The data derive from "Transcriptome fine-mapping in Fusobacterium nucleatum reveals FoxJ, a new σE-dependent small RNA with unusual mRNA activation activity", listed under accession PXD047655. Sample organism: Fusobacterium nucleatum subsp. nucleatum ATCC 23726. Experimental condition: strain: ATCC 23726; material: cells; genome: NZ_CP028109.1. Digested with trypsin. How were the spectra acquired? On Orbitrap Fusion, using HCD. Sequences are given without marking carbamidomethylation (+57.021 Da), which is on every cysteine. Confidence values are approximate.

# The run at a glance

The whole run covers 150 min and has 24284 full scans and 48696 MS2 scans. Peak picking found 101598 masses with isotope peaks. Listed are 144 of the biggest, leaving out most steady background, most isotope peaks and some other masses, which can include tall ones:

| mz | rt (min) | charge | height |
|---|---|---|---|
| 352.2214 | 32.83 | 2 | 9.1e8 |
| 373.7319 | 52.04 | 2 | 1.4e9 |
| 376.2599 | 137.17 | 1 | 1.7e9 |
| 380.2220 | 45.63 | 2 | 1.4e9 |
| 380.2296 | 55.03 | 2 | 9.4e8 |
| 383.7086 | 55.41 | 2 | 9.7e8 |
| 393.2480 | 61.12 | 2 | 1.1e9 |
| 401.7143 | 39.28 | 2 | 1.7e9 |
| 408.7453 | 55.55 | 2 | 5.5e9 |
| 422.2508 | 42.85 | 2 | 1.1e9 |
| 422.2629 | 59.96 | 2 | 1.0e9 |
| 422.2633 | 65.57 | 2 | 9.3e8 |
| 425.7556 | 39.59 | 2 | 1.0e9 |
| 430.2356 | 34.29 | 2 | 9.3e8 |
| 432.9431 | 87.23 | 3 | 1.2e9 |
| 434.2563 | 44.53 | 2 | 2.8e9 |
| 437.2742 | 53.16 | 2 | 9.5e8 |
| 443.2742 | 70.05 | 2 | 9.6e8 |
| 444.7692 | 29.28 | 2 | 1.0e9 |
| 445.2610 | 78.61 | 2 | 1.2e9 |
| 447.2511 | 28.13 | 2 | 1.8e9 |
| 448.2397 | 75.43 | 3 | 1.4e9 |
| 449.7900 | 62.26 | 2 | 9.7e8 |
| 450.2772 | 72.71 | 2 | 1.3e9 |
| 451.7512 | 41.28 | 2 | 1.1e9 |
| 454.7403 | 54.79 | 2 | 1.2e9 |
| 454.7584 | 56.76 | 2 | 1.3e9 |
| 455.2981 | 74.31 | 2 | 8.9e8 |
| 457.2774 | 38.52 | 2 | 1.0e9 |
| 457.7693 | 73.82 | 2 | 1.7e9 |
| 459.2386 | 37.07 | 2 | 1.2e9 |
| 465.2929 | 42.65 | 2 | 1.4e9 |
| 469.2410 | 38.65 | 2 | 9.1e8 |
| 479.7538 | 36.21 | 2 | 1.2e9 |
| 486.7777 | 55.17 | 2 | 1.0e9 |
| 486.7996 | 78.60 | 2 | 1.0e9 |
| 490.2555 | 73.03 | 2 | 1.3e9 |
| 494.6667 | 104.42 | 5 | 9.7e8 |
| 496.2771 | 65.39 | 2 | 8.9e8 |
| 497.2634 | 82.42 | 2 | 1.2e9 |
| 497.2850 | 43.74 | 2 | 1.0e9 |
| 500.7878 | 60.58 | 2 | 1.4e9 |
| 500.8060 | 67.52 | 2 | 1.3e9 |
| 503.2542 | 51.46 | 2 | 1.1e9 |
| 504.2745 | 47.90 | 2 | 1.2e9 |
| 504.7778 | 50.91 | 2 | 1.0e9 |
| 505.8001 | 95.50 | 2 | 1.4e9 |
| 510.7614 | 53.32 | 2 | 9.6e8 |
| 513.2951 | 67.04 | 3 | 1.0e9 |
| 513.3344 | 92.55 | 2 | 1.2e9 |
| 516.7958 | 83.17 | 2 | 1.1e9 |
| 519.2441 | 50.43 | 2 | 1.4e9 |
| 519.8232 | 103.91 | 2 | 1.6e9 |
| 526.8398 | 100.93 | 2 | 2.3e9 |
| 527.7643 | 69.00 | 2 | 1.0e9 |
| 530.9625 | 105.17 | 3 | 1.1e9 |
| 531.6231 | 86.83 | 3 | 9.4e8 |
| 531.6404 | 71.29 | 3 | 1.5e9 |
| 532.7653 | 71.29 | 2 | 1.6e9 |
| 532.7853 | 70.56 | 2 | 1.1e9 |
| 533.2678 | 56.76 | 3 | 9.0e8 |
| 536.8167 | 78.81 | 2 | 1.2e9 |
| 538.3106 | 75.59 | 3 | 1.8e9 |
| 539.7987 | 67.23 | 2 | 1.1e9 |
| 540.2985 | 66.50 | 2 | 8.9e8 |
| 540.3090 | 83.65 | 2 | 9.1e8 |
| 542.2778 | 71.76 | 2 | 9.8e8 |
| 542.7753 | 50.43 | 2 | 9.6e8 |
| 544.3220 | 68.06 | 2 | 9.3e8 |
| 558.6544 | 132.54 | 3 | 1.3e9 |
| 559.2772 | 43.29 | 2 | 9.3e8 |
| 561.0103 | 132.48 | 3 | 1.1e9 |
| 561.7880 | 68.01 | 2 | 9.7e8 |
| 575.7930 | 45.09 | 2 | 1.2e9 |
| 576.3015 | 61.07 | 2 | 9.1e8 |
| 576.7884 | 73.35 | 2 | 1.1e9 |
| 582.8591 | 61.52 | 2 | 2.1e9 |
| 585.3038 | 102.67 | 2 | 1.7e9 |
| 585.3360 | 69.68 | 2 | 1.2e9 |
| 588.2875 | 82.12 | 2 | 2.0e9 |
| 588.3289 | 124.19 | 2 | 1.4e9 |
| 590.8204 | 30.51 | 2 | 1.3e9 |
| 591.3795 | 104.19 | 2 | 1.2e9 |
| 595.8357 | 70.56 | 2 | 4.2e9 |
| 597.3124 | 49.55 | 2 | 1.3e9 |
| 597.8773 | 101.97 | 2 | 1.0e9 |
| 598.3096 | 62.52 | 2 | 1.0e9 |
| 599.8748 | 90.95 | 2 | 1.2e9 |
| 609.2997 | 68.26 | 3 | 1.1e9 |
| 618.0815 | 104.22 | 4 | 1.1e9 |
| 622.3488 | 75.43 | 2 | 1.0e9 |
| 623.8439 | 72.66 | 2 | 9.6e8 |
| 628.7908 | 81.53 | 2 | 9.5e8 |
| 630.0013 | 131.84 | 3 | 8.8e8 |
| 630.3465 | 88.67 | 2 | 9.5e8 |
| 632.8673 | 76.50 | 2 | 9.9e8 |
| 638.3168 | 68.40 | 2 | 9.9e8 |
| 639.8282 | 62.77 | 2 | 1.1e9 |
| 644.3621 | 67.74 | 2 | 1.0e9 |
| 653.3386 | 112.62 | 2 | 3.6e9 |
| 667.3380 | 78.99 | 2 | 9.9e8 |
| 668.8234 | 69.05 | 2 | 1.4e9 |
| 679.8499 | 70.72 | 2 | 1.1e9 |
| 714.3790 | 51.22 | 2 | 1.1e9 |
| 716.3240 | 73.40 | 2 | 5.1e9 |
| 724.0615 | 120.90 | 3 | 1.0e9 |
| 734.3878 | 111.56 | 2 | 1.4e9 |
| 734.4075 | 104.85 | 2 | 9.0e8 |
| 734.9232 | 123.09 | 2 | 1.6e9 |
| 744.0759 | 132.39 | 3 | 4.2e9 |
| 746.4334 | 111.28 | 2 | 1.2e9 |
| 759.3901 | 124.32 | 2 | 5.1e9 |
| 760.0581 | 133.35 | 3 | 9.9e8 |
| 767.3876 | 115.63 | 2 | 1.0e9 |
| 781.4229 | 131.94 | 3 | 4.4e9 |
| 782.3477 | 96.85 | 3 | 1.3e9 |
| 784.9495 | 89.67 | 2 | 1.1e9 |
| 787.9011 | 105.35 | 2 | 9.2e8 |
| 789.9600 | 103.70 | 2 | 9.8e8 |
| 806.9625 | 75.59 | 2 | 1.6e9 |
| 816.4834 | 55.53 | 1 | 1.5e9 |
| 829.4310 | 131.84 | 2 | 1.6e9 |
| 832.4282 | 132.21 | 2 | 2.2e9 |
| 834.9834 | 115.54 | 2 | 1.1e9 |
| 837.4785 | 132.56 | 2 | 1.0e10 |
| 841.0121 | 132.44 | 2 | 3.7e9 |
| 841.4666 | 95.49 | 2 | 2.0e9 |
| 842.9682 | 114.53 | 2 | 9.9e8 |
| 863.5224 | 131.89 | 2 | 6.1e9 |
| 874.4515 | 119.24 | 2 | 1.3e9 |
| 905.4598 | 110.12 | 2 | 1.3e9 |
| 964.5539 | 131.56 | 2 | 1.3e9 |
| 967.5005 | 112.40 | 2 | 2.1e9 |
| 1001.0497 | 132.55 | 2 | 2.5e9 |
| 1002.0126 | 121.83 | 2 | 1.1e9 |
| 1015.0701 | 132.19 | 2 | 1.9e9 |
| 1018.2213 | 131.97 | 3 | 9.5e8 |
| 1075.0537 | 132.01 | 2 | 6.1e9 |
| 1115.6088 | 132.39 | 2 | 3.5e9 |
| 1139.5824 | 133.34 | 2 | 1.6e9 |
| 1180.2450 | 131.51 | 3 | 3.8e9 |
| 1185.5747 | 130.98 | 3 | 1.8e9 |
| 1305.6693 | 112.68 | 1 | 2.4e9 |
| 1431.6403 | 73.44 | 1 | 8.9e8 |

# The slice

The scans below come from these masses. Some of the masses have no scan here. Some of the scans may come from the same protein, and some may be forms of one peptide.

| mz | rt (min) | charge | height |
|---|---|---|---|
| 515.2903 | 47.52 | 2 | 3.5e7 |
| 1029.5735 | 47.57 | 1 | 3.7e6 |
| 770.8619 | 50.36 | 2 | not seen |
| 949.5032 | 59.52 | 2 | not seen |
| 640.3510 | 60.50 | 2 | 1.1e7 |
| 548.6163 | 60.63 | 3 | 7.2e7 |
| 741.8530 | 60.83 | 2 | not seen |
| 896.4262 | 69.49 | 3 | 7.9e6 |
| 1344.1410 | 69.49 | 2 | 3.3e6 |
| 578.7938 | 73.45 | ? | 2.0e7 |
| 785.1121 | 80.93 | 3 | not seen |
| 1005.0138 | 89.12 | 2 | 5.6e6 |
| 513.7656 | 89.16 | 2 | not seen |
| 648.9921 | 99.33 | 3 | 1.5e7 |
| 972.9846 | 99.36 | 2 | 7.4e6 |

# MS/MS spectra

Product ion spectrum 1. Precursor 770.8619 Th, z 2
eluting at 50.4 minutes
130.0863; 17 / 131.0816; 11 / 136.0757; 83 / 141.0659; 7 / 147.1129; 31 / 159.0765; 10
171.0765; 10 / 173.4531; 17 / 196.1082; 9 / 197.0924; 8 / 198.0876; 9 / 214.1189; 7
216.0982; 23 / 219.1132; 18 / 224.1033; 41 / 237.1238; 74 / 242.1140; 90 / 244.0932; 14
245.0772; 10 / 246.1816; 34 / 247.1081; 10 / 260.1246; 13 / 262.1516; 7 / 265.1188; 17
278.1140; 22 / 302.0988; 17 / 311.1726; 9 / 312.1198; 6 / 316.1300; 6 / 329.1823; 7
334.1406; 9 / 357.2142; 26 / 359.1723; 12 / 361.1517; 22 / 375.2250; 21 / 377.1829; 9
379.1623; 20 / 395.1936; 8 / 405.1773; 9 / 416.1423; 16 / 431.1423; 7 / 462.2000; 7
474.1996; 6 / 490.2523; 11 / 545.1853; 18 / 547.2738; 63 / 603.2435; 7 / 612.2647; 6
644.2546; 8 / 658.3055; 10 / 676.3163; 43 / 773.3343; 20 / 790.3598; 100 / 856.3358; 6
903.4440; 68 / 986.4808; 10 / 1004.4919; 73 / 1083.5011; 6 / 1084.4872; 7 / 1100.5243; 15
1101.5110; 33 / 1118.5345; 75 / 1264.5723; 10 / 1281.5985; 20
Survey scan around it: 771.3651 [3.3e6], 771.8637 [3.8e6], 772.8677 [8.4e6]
What each peak is: y(1) +K = 147.1129, y(2) +V = 246.1816, y(3) +E = 375.2250, y(4) +D = 490.2523, y(5) +G = 547.2738, y(6) +E = 676.3163, y(7) +N = 790.3598, y(8) +L = 903.4440, y(9) +T = 1004.4919, y(10) +N = 1118.5345, y(11) +Y = 1281.5985, b(2) +AS = 159.0765, b(3) +T = 260.1246, y(1)-NH3 = 130.0863, y(3)-H2O = 357.2142, y(6)-H2O = 658.3055, y(7)-NH3 = 773.3343, y(9)-H2O = 986.4808, y(10)-H2O = 1100.5243, y(10)-NH3 = 1101.5110, y(11)-NH3 = 1264.5723, b(2)-H2O = 141.0659, b(3)-H2O = 242.1140, b(4)-H2O = 405.1773, a(2) = 131.0816, internal NT-H2O = 198.0876, internal NT = 216.0982, internal TY-CO = 237.1238, internal NE = 244.0932, internal DE = 245.0772, internal TY-H2O = 247.1081, internal TY = 265.1188, internal YN = 278.1140, internal EGD = 302.0988, internal NTL-H2O = 311.1726, internal NTL = 329.1823, internal TYN-H2O = 361.1517, internal TYN = 379.1623, internal NEGD = 416.1423, internal EGDE = 431.1423, Imm-Y = 136.0757
Proposed peptide: ASTYNTLNEGDEVK
Estimated confidence: secure, 99%

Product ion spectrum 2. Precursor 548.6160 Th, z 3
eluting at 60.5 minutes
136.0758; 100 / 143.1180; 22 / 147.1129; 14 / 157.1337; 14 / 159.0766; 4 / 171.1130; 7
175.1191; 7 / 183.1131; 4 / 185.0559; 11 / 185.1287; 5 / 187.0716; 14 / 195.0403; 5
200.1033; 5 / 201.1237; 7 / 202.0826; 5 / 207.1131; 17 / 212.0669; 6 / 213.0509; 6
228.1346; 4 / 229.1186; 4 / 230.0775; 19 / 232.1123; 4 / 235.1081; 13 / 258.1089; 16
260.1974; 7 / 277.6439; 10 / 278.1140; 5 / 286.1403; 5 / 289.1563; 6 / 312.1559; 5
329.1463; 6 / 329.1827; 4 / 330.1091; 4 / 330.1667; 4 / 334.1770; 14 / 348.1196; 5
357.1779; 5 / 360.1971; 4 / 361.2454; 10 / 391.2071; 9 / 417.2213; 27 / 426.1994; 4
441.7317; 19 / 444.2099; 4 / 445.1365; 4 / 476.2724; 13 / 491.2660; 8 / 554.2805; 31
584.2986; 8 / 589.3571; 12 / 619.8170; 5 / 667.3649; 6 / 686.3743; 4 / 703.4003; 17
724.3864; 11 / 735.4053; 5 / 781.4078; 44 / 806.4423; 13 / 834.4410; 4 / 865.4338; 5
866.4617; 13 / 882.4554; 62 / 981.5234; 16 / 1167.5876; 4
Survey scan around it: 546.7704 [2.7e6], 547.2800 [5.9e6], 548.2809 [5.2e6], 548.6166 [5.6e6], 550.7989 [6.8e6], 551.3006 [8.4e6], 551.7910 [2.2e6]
What each peak is: no assignments
Proposed peptide: no reliable match
A peptide near this m/z would explain some peaks: GLYAAGEVTGGIHGANR (3+, m/z 548.28): b(2) = 171.1130, y(1) = 175.1191, b(3) = 334.1770, y(3) = 360.1971, y(4) = 417.2213, y(5) = 554.2805, y(6) = 667.3649, y(7) = 724.3864, y(8) = 781.4078, y(9) = 882.4554, y(10) = 981.5234, y(12) = 1167.5876

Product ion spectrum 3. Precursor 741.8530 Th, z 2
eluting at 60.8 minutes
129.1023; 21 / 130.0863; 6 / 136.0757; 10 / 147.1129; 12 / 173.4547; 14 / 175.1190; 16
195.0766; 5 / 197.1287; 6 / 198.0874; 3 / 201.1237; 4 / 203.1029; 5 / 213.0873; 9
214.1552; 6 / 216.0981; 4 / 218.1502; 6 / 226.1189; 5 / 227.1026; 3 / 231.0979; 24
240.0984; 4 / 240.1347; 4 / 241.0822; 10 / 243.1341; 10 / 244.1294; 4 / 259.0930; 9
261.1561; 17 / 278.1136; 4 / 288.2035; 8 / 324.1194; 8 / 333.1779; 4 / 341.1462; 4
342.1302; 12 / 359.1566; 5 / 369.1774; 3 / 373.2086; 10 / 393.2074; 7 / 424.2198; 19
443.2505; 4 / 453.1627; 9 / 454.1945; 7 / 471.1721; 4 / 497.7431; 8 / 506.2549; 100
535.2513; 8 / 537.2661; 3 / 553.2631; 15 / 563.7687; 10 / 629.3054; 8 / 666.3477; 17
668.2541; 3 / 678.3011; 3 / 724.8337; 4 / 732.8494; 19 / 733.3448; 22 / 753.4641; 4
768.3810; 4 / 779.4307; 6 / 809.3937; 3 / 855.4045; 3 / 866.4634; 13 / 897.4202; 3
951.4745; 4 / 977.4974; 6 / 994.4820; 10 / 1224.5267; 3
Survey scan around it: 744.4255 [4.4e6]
What each peak is: y(1) +K = 147.1129, y(2) +N = 261.1561, y(3) +Y = 424.2198, y(4) +E = 553.2631, y(5) +I = 666.3477, y(6) +I = 779.4307, y(7) +S = 866.4634, b(2) +EE = 259.0930, y(1)-H2O = 129.1023, y(1)-NH3 = 130.0863, y(2)-NH3 = 244.1294, y(4)-H2O = 535.2513, y(8)-NH3 = 977.4974, b(2)-H2O = 241.0822, b(3)-H2O = 342.1302, b(4)-H2O = 471.1721, a(2) = 231.0979, parent-H2O++ = 732.8494, parent-NH3++ = 733.3448, internal TEQ-H2O = 341.1462, internal TEQ = 359.1566, internal SIIE = 443.2505, Imm-Y = 136.0757
Proposed peptide: EETEQSIIEYNK
Estimated confidence: secure, 99%

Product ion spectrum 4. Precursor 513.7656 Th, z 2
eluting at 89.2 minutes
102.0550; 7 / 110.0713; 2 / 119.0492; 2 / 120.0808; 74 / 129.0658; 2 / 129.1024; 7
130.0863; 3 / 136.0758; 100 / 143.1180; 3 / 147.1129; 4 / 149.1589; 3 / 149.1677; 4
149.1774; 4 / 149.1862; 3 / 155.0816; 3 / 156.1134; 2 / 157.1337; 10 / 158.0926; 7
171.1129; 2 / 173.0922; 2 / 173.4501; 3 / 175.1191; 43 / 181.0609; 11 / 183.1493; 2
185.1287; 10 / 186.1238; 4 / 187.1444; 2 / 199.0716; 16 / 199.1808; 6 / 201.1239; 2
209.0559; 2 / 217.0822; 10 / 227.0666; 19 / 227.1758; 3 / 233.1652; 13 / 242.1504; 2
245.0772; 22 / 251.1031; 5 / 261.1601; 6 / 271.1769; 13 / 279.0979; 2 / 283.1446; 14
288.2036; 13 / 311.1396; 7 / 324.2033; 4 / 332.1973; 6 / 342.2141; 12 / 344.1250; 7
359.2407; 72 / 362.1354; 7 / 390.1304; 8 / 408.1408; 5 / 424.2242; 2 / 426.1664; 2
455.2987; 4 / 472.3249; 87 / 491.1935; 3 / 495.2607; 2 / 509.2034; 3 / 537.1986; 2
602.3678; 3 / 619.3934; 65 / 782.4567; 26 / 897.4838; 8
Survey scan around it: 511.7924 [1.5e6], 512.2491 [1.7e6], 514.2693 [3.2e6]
What each peak is: y(1) +R = 175.1191, y(2) +L = 288.2036, y(3) +A = 359.2407, y(4) +I = 472.3249, y(5) +F = 619.3934, y(6) +Y = 782.4567, y(7) +D = 897.4838, b(2) +ED = 245.0772, b(3) +Y = 408.1408, y(1)-NH3 = 158.0926, y(2)-NH3 = 271.1769, y(3)-NH3 = 342.2141, y(4)-NH3 = 455.2987, y(5)-NH3 = 602.3678, b(2)-H2O = 227.0666, b(3)-H2O = 390.1304, b(4)-H2O = 537.1986, a(1) = 102.0550, a(2) = 217.0822, internal IA-CO = 157.1337, internal IA = 185.1287, internal FI-CO = 233.1652, internal DY-CO = 251.1031, internal FI = 261.1601, internal DY = 279.0979, internal YF-CO = 283.1446, internal YF = 311.1396, internal FIA = 332.1973, internal YFI = 424.2242, internal DYF = 426.1664, internal YFIA = 495.2607, Imm-F = 120.0808, Imm-Y = 136.0758
Proposed peptide: EDYFIALR
Estimated confidence: secure, 99%

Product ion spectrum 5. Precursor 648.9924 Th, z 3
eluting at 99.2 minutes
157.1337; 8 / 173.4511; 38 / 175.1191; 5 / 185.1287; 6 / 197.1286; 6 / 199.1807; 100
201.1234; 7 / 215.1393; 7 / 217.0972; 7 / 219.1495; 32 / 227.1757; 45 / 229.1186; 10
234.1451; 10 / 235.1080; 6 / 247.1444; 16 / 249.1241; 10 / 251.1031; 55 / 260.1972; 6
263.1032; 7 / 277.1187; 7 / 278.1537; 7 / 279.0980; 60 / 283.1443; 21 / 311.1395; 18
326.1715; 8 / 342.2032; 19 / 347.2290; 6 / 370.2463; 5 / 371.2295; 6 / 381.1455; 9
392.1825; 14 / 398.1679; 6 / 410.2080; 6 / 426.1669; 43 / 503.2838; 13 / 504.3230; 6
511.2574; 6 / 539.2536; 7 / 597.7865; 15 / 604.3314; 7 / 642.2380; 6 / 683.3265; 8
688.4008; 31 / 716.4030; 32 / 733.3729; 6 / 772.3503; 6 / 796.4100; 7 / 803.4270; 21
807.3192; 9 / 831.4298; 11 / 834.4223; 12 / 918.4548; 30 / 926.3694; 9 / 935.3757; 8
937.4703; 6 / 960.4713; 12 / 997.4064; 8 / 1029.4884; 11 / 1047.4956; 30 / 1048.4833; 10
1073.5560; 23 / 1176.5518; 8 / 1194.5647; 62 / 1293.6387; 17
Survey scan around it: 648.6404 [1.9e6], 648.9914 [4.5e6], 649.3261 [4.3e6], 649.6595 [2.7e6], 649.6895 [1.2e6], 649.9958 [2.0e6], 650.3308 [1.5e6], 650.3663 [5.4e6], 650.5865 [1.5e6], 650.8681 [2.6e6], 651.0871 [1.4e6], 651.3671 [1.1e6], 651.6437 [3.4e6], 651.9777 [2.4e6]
What each peak is: y(2) +IK = 260.1972, y(4) +DQ = 503.2838, y(6) +GK = 688.4008, y(7) +D = 803.4270, y(8) +D = 918.4548, y(9) +E = 1047.4956, y(10) +F = 1194.5647, y(10)++ = 597.7865, y(11) +V = 1293.6387, b(2) +IL = 227.1757, b(3) +D = 342.2032, y(3)-H2O = 370.2463, y(3)-NH3 = 371.2295, y(9)-H2O = 1029.4884, y(10)-H2O = 1176.5518, a(2) = 199.1807, internal LDY = 392.1825, internal YFV = 410.2080, internal DYF = 426.1669, internal LDYF = 539.2536
Proposed peptide: ILDYFVFEDDGKDQIK
Estimated confidence: secure, 99%
Probably co-isolated: FDFSHYEALTEEQLSK (3+, m/z 648.64): y(2) = 234.1451, b(2) = 263.1032, y(3) = 347.2290, y(5) = 604.3314, y(6) = 733.3729, y(7) = 834.4223, b(7) = 926.3694, b(8) = 997.4064

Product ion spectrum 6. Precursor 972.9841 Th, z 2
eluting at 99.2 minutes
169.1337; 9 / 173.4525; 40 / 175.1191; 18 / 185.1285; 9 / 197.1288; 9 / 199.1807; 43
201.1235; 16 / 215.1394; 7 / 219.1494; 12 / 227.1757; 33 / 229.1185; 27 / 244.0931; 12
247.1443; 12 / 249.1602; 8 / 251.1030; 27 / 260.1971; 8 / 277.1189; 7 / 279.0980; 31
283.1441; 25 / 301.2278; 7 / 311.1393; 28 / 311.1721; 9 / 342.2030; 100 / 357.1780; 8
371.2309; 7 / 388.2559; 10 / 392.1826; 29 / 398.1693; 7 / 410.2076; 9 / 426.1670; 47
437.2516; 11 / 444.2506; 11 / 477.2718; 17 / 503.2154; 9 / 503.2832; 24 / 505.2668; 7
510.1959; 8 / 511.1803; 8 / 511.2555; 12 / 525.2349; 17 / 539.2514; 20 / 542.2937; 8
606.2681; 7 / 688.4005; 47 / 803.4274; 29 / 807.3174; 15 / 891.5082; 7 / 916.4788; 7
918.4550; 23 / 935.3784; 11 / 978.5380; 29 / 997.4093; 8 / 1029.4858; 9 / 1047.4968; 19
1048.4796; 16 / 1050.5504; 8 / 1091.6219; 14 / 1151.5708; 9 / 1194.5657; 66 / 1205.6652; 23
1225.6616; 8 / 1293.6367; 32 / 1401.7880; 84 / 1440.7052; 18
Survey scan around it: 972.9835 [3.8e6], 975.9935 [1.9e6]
The same neutral mass as scan 5, at another charge and at about the same time. Recurring here: that scan's y(2), y(4), y(6), y(7), y(8), y(9), y(10) and y(11).
What each peak is: y(2) +IK = 260.1971, y(3) +Q = 388.2559, y(4) +D = 503.2832, y(6) +GK = 688.4005, y(7) +D = 803.4274, y(8) +D = 918.4550, y(9) +E = 1047.4968, y(10) +F = 1194.5657, y(11) +V = 1293.6367, y(12) +F = 1440.7052, b(2) +IL = 227.1757, b(3) +D = 342.2030, b(4) +Y = 505.2668, y(3)-NH3 = 371.2309, y(9)-H2O = 1029.4858, a(2) = 199.1807, a(4) = 477.2718, internal DQI = 357.1780, internal LDY = 392.1826, internal YFV = 410.2076, internal DYF = 426.1670, internal DYFV = 525.2349, internal LDYF = 539.2514
Proposed peptide: ILDYFVFEDDGKDQIK
Estimated confidence: secure, 99%

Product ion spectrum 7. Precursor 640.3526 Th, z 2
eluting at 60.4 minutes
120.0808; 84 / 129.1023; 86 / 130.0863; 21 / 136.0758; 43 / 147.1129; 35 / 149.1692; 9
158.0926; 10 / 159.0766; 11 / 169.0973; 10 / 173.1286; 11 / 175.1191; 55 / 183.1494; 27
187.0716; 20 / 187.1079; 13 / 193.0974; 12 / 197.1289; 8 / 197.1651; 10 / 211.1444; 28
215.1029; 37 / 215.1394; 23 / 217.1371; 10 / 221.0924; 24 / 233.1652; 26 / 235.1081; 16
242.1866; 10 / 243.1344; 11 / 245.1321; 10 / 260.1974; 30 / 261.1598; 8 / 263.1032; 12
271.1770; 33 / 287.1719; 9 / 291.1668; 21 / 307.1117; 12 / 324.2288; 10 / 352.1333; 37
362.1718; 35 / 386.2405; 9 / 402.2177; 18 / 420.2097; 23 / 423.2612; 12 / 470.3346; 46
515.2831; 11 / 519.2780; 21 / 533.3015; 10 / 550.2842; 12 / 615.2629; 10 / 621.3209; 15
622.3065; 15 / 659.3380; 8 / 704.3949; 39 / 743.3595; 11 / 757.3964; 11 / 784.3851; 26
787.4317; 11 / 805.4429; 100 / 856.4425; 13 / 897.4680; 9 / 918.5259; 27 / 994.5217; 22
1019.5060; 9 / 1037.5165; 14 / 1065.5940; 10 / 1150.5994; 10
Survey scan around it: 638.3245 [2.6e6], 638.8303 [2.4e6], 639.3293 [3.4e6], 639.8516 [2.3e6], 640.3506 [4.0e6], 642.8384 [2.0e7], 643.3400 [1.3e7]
What each peak is: y(1) +K = 147.1129, y(3) +GS = 291.1668, y(4) +E = 420.2097, y(5) +V = 519.2780, y(7) +GK = 704.3949, y(8) +T = 805.4429, y(9) +I = 918.5259, y(10) +F = 1065.5940, y(10)++ = 533.3015, b(2) +VD = 215.1029, b(3) +F = 362.1718, y(1)-H2O = 129.1023, y(1)-NH3 = 130.0863, y(8)-H2O = 787.4317, a(2) = 187.1079, internal TGK = 287.1719, internal TGKV = 386.2405, Imm-F = 120.0808
Proposed peptide: VDFITGKVEGSK
Estimated confidence: probable, 90%
Probably co-isolated: KLEEENLYLK (2+, m/z 639.85): b(2) = 242.1866, y(2) = 260.1974, y(3) = 423.2612, b(6) = 743.3595, b(7) = 856.4425, b(8) = 1019.5060, y(8) = 1037.5165, y(9) = 1150.5994

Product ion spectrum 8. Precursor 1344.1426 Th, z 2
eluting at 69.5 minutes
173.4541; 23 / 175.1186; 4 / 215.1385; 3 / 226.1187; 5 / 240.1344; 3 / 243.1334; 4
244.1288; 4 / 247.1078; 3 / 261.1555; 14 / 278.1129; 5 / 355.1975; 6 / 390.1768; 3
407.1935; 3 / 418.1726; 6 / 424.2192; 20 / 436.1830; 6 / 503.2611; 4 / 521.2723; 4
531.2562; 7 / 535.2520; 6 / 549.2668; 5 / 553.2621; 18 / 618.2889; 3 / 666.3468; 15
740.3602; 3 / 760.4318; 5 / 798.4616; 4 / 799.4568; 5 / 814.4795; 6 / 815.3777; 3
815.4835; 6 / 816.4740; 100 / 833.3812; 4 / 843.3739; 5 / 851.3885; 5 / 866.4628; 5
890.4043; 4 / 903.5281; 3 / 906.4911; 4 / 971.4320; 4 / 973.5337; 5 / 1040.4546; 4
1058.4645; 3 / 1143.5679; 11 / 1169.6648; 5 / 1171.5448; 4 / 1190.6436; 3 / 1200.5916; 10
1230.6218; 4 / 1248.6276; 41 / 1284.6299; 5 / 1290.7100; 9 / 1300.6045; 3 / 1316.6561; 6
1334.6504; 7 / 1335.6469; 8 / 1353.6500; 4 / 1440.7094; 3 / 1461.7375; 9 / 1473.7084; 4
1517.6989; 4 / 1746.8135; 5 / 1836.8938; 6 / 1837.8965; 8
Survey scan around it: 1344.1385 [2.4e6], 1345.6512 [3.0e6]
Compared with scan 3, this peptide measures about 1204.58 Da heavier. Shared peaks include scan 3's y(2), y(3), y(4), y(5) and y(7).
What each peak is: y(2) +NK = 261.1555, y(3) +Y = 424.2192, y(4) +E = 553.2621, y(5) +I = 666.3468, y(7) +SI = 866.4628, y(11) = 1353.6500, y(15) = 1836.8938, b(5) = 436.1830, b(6) +I = 549.2668, b(9) +SSQ = 851.3885, y(2)-NH3 = 244.1288, y(3)-NH3 = 407.1935, y(4)-H2O = 535.2520, b(5)-H2O = 418.1726, b(6)-H2O = 531.2562, b(7)-H2O = 618.2889, b(9)-H2O = 833.3812, a(6) = 521.2723, internal GYG = 278.1129, internal PEK = 355.1975, y(15) 13C = 1837.8965
Proposed peptide: AGYGSISSQPEKEETEQSIIEYNK
Estimated confidence: probable, 90%

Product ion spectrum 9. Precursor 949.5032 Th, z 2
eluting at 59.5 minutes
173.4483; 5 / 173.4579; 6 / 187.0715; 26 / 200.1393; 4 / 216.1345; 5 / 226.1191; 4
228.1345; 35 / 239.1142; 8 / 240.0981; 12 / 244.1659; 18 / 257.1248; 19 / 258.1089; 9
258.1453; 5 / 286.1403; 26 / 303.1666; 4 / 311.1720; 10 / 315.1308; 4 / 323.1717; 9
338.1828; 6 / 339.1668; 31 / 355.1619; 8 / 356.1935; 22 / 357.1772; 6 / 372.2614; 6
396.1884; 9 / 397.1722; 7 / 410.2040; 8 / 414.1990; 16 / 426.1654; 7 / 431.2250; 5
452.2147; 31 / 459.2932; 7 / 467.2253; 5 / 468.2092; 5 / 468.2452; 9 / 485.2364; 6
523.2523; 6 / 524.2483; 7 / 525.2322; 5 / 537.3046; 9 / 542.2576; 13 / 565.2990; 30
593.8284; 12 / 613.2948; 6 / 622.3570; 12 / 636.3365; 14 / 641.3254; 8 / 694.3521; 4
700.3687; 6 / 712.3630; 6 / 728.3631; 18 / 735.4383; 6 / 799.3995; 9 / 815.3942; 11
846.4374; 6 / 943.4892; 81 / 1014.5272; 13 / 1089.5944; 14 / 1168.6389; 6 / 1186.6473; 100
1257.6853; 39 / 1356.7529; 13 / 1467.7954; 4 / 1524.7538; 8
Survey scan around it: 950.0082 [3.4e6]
What each peak is: y(2) +PK = 244.1659, y(3) +K = 372.2614, y(4) +S = 459.2932, y(5) +Y = 622.3570, y(6) +I = 735.4383, y(9) +PQE = 1089.5944, y(10) +P = 1186.6473, y(10)++ = 593.8284, y(11) +A = 1257.6853, y(12) +V = 1356.7529, b(2) +GE = 187.0715, b(3) +V = 286.1403, b(4) +Q = 414.1990, b(5) +Q = 542.2576, b(6) +V = 641.3254, b(7) +A = 712.3630, y(10)-H2O = 1168.6389, y(13)-NH3 = 1467.7954, b(4)-H2O = 396.1884, b(4)-NH3 = 397.1722, b(5)-H2O = 524.2483, b(5)-NH3 = 525.2322, b(7)-H2O = 694.3521, a(3) = 258.1453, internal VQ-CO = 200.1393, internal SK = 216.1345, internal PQ = 226.1191, internal VQ = 228.1345, internal QE-H2O = 240.0981, internal QQ = 257.1248, internal QE = 258.1089, internal PPQ = 323.1717, internal EVQ-H2O = 339.1668, internal PQE = 355.1619, internal VQQ = 356.1935, internal EVQ = 357.1772, internal PPQE = 452.2147, internal PQEI = 468.2452, internal EVQQ = 485.2364, internal PPQEI = 565.2990, internal PPQEIY = 728.3631
Proposed peptide: GEVQQVAPPQEIYSKPK
Estimated confidence: secure, 99%

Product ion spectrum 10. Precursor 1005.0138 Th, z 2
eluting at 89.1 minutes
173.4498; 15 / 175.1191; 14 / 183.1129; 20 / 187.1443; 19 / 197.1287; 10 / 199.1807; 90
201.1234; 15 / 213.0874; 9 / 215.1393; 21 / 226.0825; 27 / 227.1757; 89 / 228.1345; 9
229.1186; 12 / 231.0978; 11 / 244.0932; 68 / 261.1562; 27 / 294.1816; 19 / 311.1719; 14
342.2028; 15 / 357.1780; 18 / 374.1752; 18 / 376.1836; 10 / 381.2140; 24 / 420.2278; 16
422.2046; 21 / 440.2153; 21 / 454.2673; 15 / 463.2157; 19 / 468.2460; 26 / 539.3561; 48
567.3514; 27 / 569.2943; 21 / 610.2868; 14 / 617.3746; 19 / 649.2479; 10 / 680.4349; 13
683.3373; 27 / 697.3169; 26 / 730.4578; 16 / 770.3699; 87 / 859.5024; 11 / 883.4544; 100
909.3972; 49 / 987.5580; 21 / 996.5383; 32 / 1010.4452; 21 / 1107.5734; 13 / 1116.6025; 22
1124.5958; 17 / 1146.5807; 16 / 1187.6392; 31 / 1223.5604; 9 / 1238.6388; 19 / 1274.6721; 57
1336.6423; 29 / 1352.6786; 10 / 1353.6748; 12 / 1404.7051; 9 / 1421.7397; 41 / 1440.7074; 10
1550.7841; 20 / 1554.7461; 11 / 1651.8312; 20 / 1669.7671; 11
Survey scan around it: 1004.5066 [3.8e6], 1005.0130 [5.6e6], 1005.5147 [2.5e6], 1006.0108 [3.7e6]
What each peak is: y(2) +FK = 294.1816, y(3) +S = 381.2140, y(4) +S = 468.2460, y(5) +T = 569.2943, y(6) +N = 683.3373, y(7) +S = 770.3699, y(8) +L = 883.4544, y(9) +I = 996.5383, y(10) +Q = 1124.5958, y(11) +N = 1238.6388, y(12) +N(deam) = 1353.6748, y(14) +NS = 1554.7461, y(15) +D = 1669.7671, b(2) +IL = 227.1757, y(10)-NH3 = 1107.5734, y(12)-NH3 = 1336.6423, a(2) = 199.1807, internal LLD = 342.2028
Proposed peptide: ILLDNSN(deam)NQILSNTSSFK
Estimated confidence: probable, 85%
Runners-up: ILLDN(deam)SNNQILSNTSSFK (outside chance, 5%); ILLDNSNN(deam)QILSNTSSFK (outside chance, 5%)
These differ only in where the modification sits.

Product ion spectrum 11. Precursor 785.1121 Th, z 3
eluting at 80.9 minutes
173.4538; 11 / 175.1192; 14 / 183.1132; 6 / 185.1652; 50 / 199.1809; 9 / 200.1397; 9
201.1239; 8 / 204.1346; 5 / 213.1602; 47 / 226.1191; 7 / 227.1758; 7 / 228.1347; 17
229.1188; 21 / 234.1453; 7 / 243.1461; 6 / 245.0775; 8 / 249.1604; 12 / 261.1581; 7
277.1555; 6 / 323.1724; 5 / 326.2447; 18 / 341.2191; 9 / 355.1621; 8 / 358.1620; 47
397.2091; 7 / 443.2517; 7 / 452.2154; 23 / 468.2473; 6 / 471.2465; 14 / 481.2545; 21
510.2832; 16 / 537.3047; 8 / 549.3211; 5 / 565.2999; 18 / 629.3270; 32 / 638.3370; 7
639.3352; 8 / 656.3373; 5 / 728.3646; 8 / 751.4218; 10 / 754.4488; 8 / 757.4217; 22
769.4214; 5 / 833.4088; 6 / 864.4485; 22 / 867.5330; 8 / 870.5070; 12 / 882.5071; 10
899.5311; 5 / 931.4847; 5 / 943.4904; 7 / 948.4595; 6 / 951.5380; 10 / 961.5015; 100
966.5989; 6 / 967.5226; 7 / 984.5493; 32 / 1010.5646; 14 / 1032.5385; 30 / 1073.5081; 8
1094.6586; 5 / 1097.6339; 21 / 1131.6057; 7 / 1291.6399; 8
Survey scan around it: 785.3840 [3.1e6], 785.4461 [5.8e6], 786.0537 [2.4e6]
What each peak is: y(2) +SK = 234.1453, y(3) +Y = 397.2091, y(5) +EI = 639.3352, y(7) +PQ = 864.4485, y(8) +P = 961.5015, y(8)++ = 481.2545, y(9) +A = 1032.5385, y(10) +V = 1131.6057, b(2) +IV = 213.1602, b(3) +L = 326.2447, b(8) = 867.5330, b(9) +V = 966.5989, b(10) +Q = 1094.6586, y(8)-H2O = 943.4904, a(2) = 185.1652, internal PPQ = 323.1724, internal LIN = 341.2191, internal PQE = 355.1621, internal PPQE = 452.2154, internal PQEI = 468.2473, internal PPQEI = 565.2999, internal PPQEIY = 728.3646
Proposed peptide: IVLINKGEVQQVAPPQEIYSK
Estimated confidence: secure, 99%

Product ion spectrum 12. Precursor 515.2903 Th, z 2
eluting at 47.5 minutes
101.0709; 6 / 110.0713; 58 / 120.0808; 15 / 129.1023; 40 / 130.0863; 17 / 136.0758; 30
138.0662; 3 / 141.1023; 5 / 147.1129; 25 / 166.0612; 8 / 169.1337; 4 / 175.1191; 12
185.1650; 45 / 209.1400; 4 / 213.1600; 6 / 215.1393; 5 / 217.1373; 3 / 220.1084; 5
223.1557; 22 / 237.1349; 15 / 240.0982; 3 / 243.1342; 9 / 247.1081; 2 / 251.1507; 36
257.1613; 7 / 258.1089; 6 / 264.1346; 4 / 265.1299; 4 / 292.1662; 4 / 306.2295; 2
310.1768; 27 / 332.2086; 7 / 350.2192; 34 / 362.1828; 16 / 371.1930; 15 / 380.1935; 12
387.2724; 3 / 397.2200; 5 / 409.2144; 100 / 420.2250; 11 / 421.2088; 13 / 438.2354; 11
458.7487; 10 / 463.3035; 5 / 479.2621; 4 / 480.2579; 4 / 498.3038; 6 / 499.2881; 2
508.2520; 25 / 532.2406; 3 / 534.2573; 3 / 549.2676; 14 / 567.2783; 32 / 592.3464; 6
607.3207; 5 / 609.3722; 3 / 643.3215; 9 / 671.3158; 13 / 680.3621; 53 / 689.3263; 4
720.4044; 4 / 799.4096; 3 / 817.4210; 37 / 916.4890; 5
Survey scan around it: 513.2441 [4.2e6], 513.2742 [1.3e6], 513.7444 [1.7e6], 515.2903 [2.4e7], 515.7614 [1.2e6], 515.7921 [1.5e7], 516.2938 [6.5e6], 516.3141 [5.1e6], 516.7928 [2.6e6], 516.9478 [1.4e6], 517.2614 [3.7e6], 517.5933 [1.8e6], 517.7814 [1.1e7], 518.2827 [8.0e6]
What each peak is: y(1) +K = 147.1129, y(2) +Y = 310.1768, y(3) +Q = 438.2354, y(4) +E = 567.2783, y(5) +L = 680.3621, y(6) +H = 817.4210, y(6)++ = 409.2144, y(7) +V = 916.4890, y(7)++ = 458.7487, b(2) +IV = 213.1600, b(3) +H = 350.2192, b(4) +L = 463.3035, b(5) +E = 592.3464, b(6) +Q = 720.4044, y(1)-H2O = 129.1023, y(1)-NH3 = 130.0863, y(2)-H2O = 292.1662, y(3)-H2O = 420.2250, y(3)-NH3 = 421.2088, y(4)-H2O = 549.2676, y(6)-H2O = 799.4096, b(3)-H2O = 332.2086, a(2) = 185.1650, internal VH-CO = 209.1400, internal LE-CO = 215.1393, internal HL-CO = 223.1557, internal VH = 237.1349, internal EQ-H2O = 240.0982, internal LE = 243.1342, internal HL = 251.1507, internal EQ = 258.1089, internal HLE-H2O = 362.1828, internal LEQ = 371.1930, internal HLE = 380.1935, internal VHLE = 479.2621, internal HLEQ = 508.2520, internal LEQY = 534.2573, Imm-Q = 101.0709, Imm-H = 110.0713, Imm-Y = 136.0758
Proposed peptide: IVHLEQYK
Estimated confidence: secure, 99%

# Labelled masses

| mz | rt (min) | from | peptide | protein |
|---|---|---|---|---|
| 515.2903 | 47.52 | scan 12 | IVHLEQYK | ABC transporter, ATP-binding protein (D5RA84) |
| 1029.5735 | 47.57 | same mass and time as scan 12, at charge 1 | IVHLEQYK | ABC transporter, ATP-binding protein (D5RA84) |
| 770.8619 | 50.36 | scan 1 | ASTYNTLNEGDEVK | ABC transporter, ATP-binding protein (D5RA84) |
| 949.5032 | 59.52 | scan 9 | GEVQQVAPPQEIYSKPK | ABC transporter, ATP-binding protein (D5RA84) |
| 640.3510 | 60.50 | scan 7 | VDFITGKVEGSK | ABC transporter, ATP-binding protein (D5RA84) |
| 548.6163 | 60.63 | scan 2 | unknown | - |
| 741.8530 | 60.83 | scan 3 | EETEQSIIEYNK | LytR/CpsA/Psr regulator C-terminal domain-containing protein (D5RD61) |
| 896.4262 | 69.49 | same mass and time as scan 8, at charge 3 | AGYGSISSQPEKEETEQSIIEYNK | LytR/CpsA/Psr regulator C-terminal domain-containing protein (D5RD61) |
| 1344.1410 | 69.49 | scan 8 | AGYGSISSQPEKEETEQSIIEYNK | LytR/CpsA/Psr regulator C-terminal domain-containing protein (D5RD61) |
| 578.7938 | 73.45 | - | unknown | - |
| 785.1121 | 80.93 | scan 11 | IVLINKGEVQQVAPPQEIYSK | ABC transporter, ATP-binding protein (D5RA84) |
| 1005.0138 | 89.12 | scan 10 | ILLDNSN(deam)NQILSNTSSFK (site uncertain) | ABC transporter, ATP-binding protein (D5RA84) |
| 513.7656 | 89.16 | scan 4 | EDYFIALR | LytR/CpsA/Psr regulator C-terminal domain-containing protein (D5RD61) |
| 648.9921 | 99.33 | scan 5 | ILDYFVFEDDGKDQIK | ABC transporter, ATP-binding protein (D5RA84) |
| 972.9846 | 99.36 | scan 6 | ILDYFVFEDDGKDQIK | ABC transporter, ATP-binding protein (D5RA84) |

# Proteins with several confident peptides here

- Scans 1, 5, 6, 7, 9, 10, 11 and 12: 7 peptides of ABC transporter, ATP-binding protein (HMPREF0397_0119, D5RA84). These scans cover residues 124-131, 208-230, 241-270, 322-335 and 338-353 of its 356 residues.
- Scans 3, 4 and 8: 3 peptides of LytR/CpsA/Psr regulator C-terminal domain-containing protein (HMPREF0397_1146, D5RD61). These scans cover residues 271-302 of its 327 residues.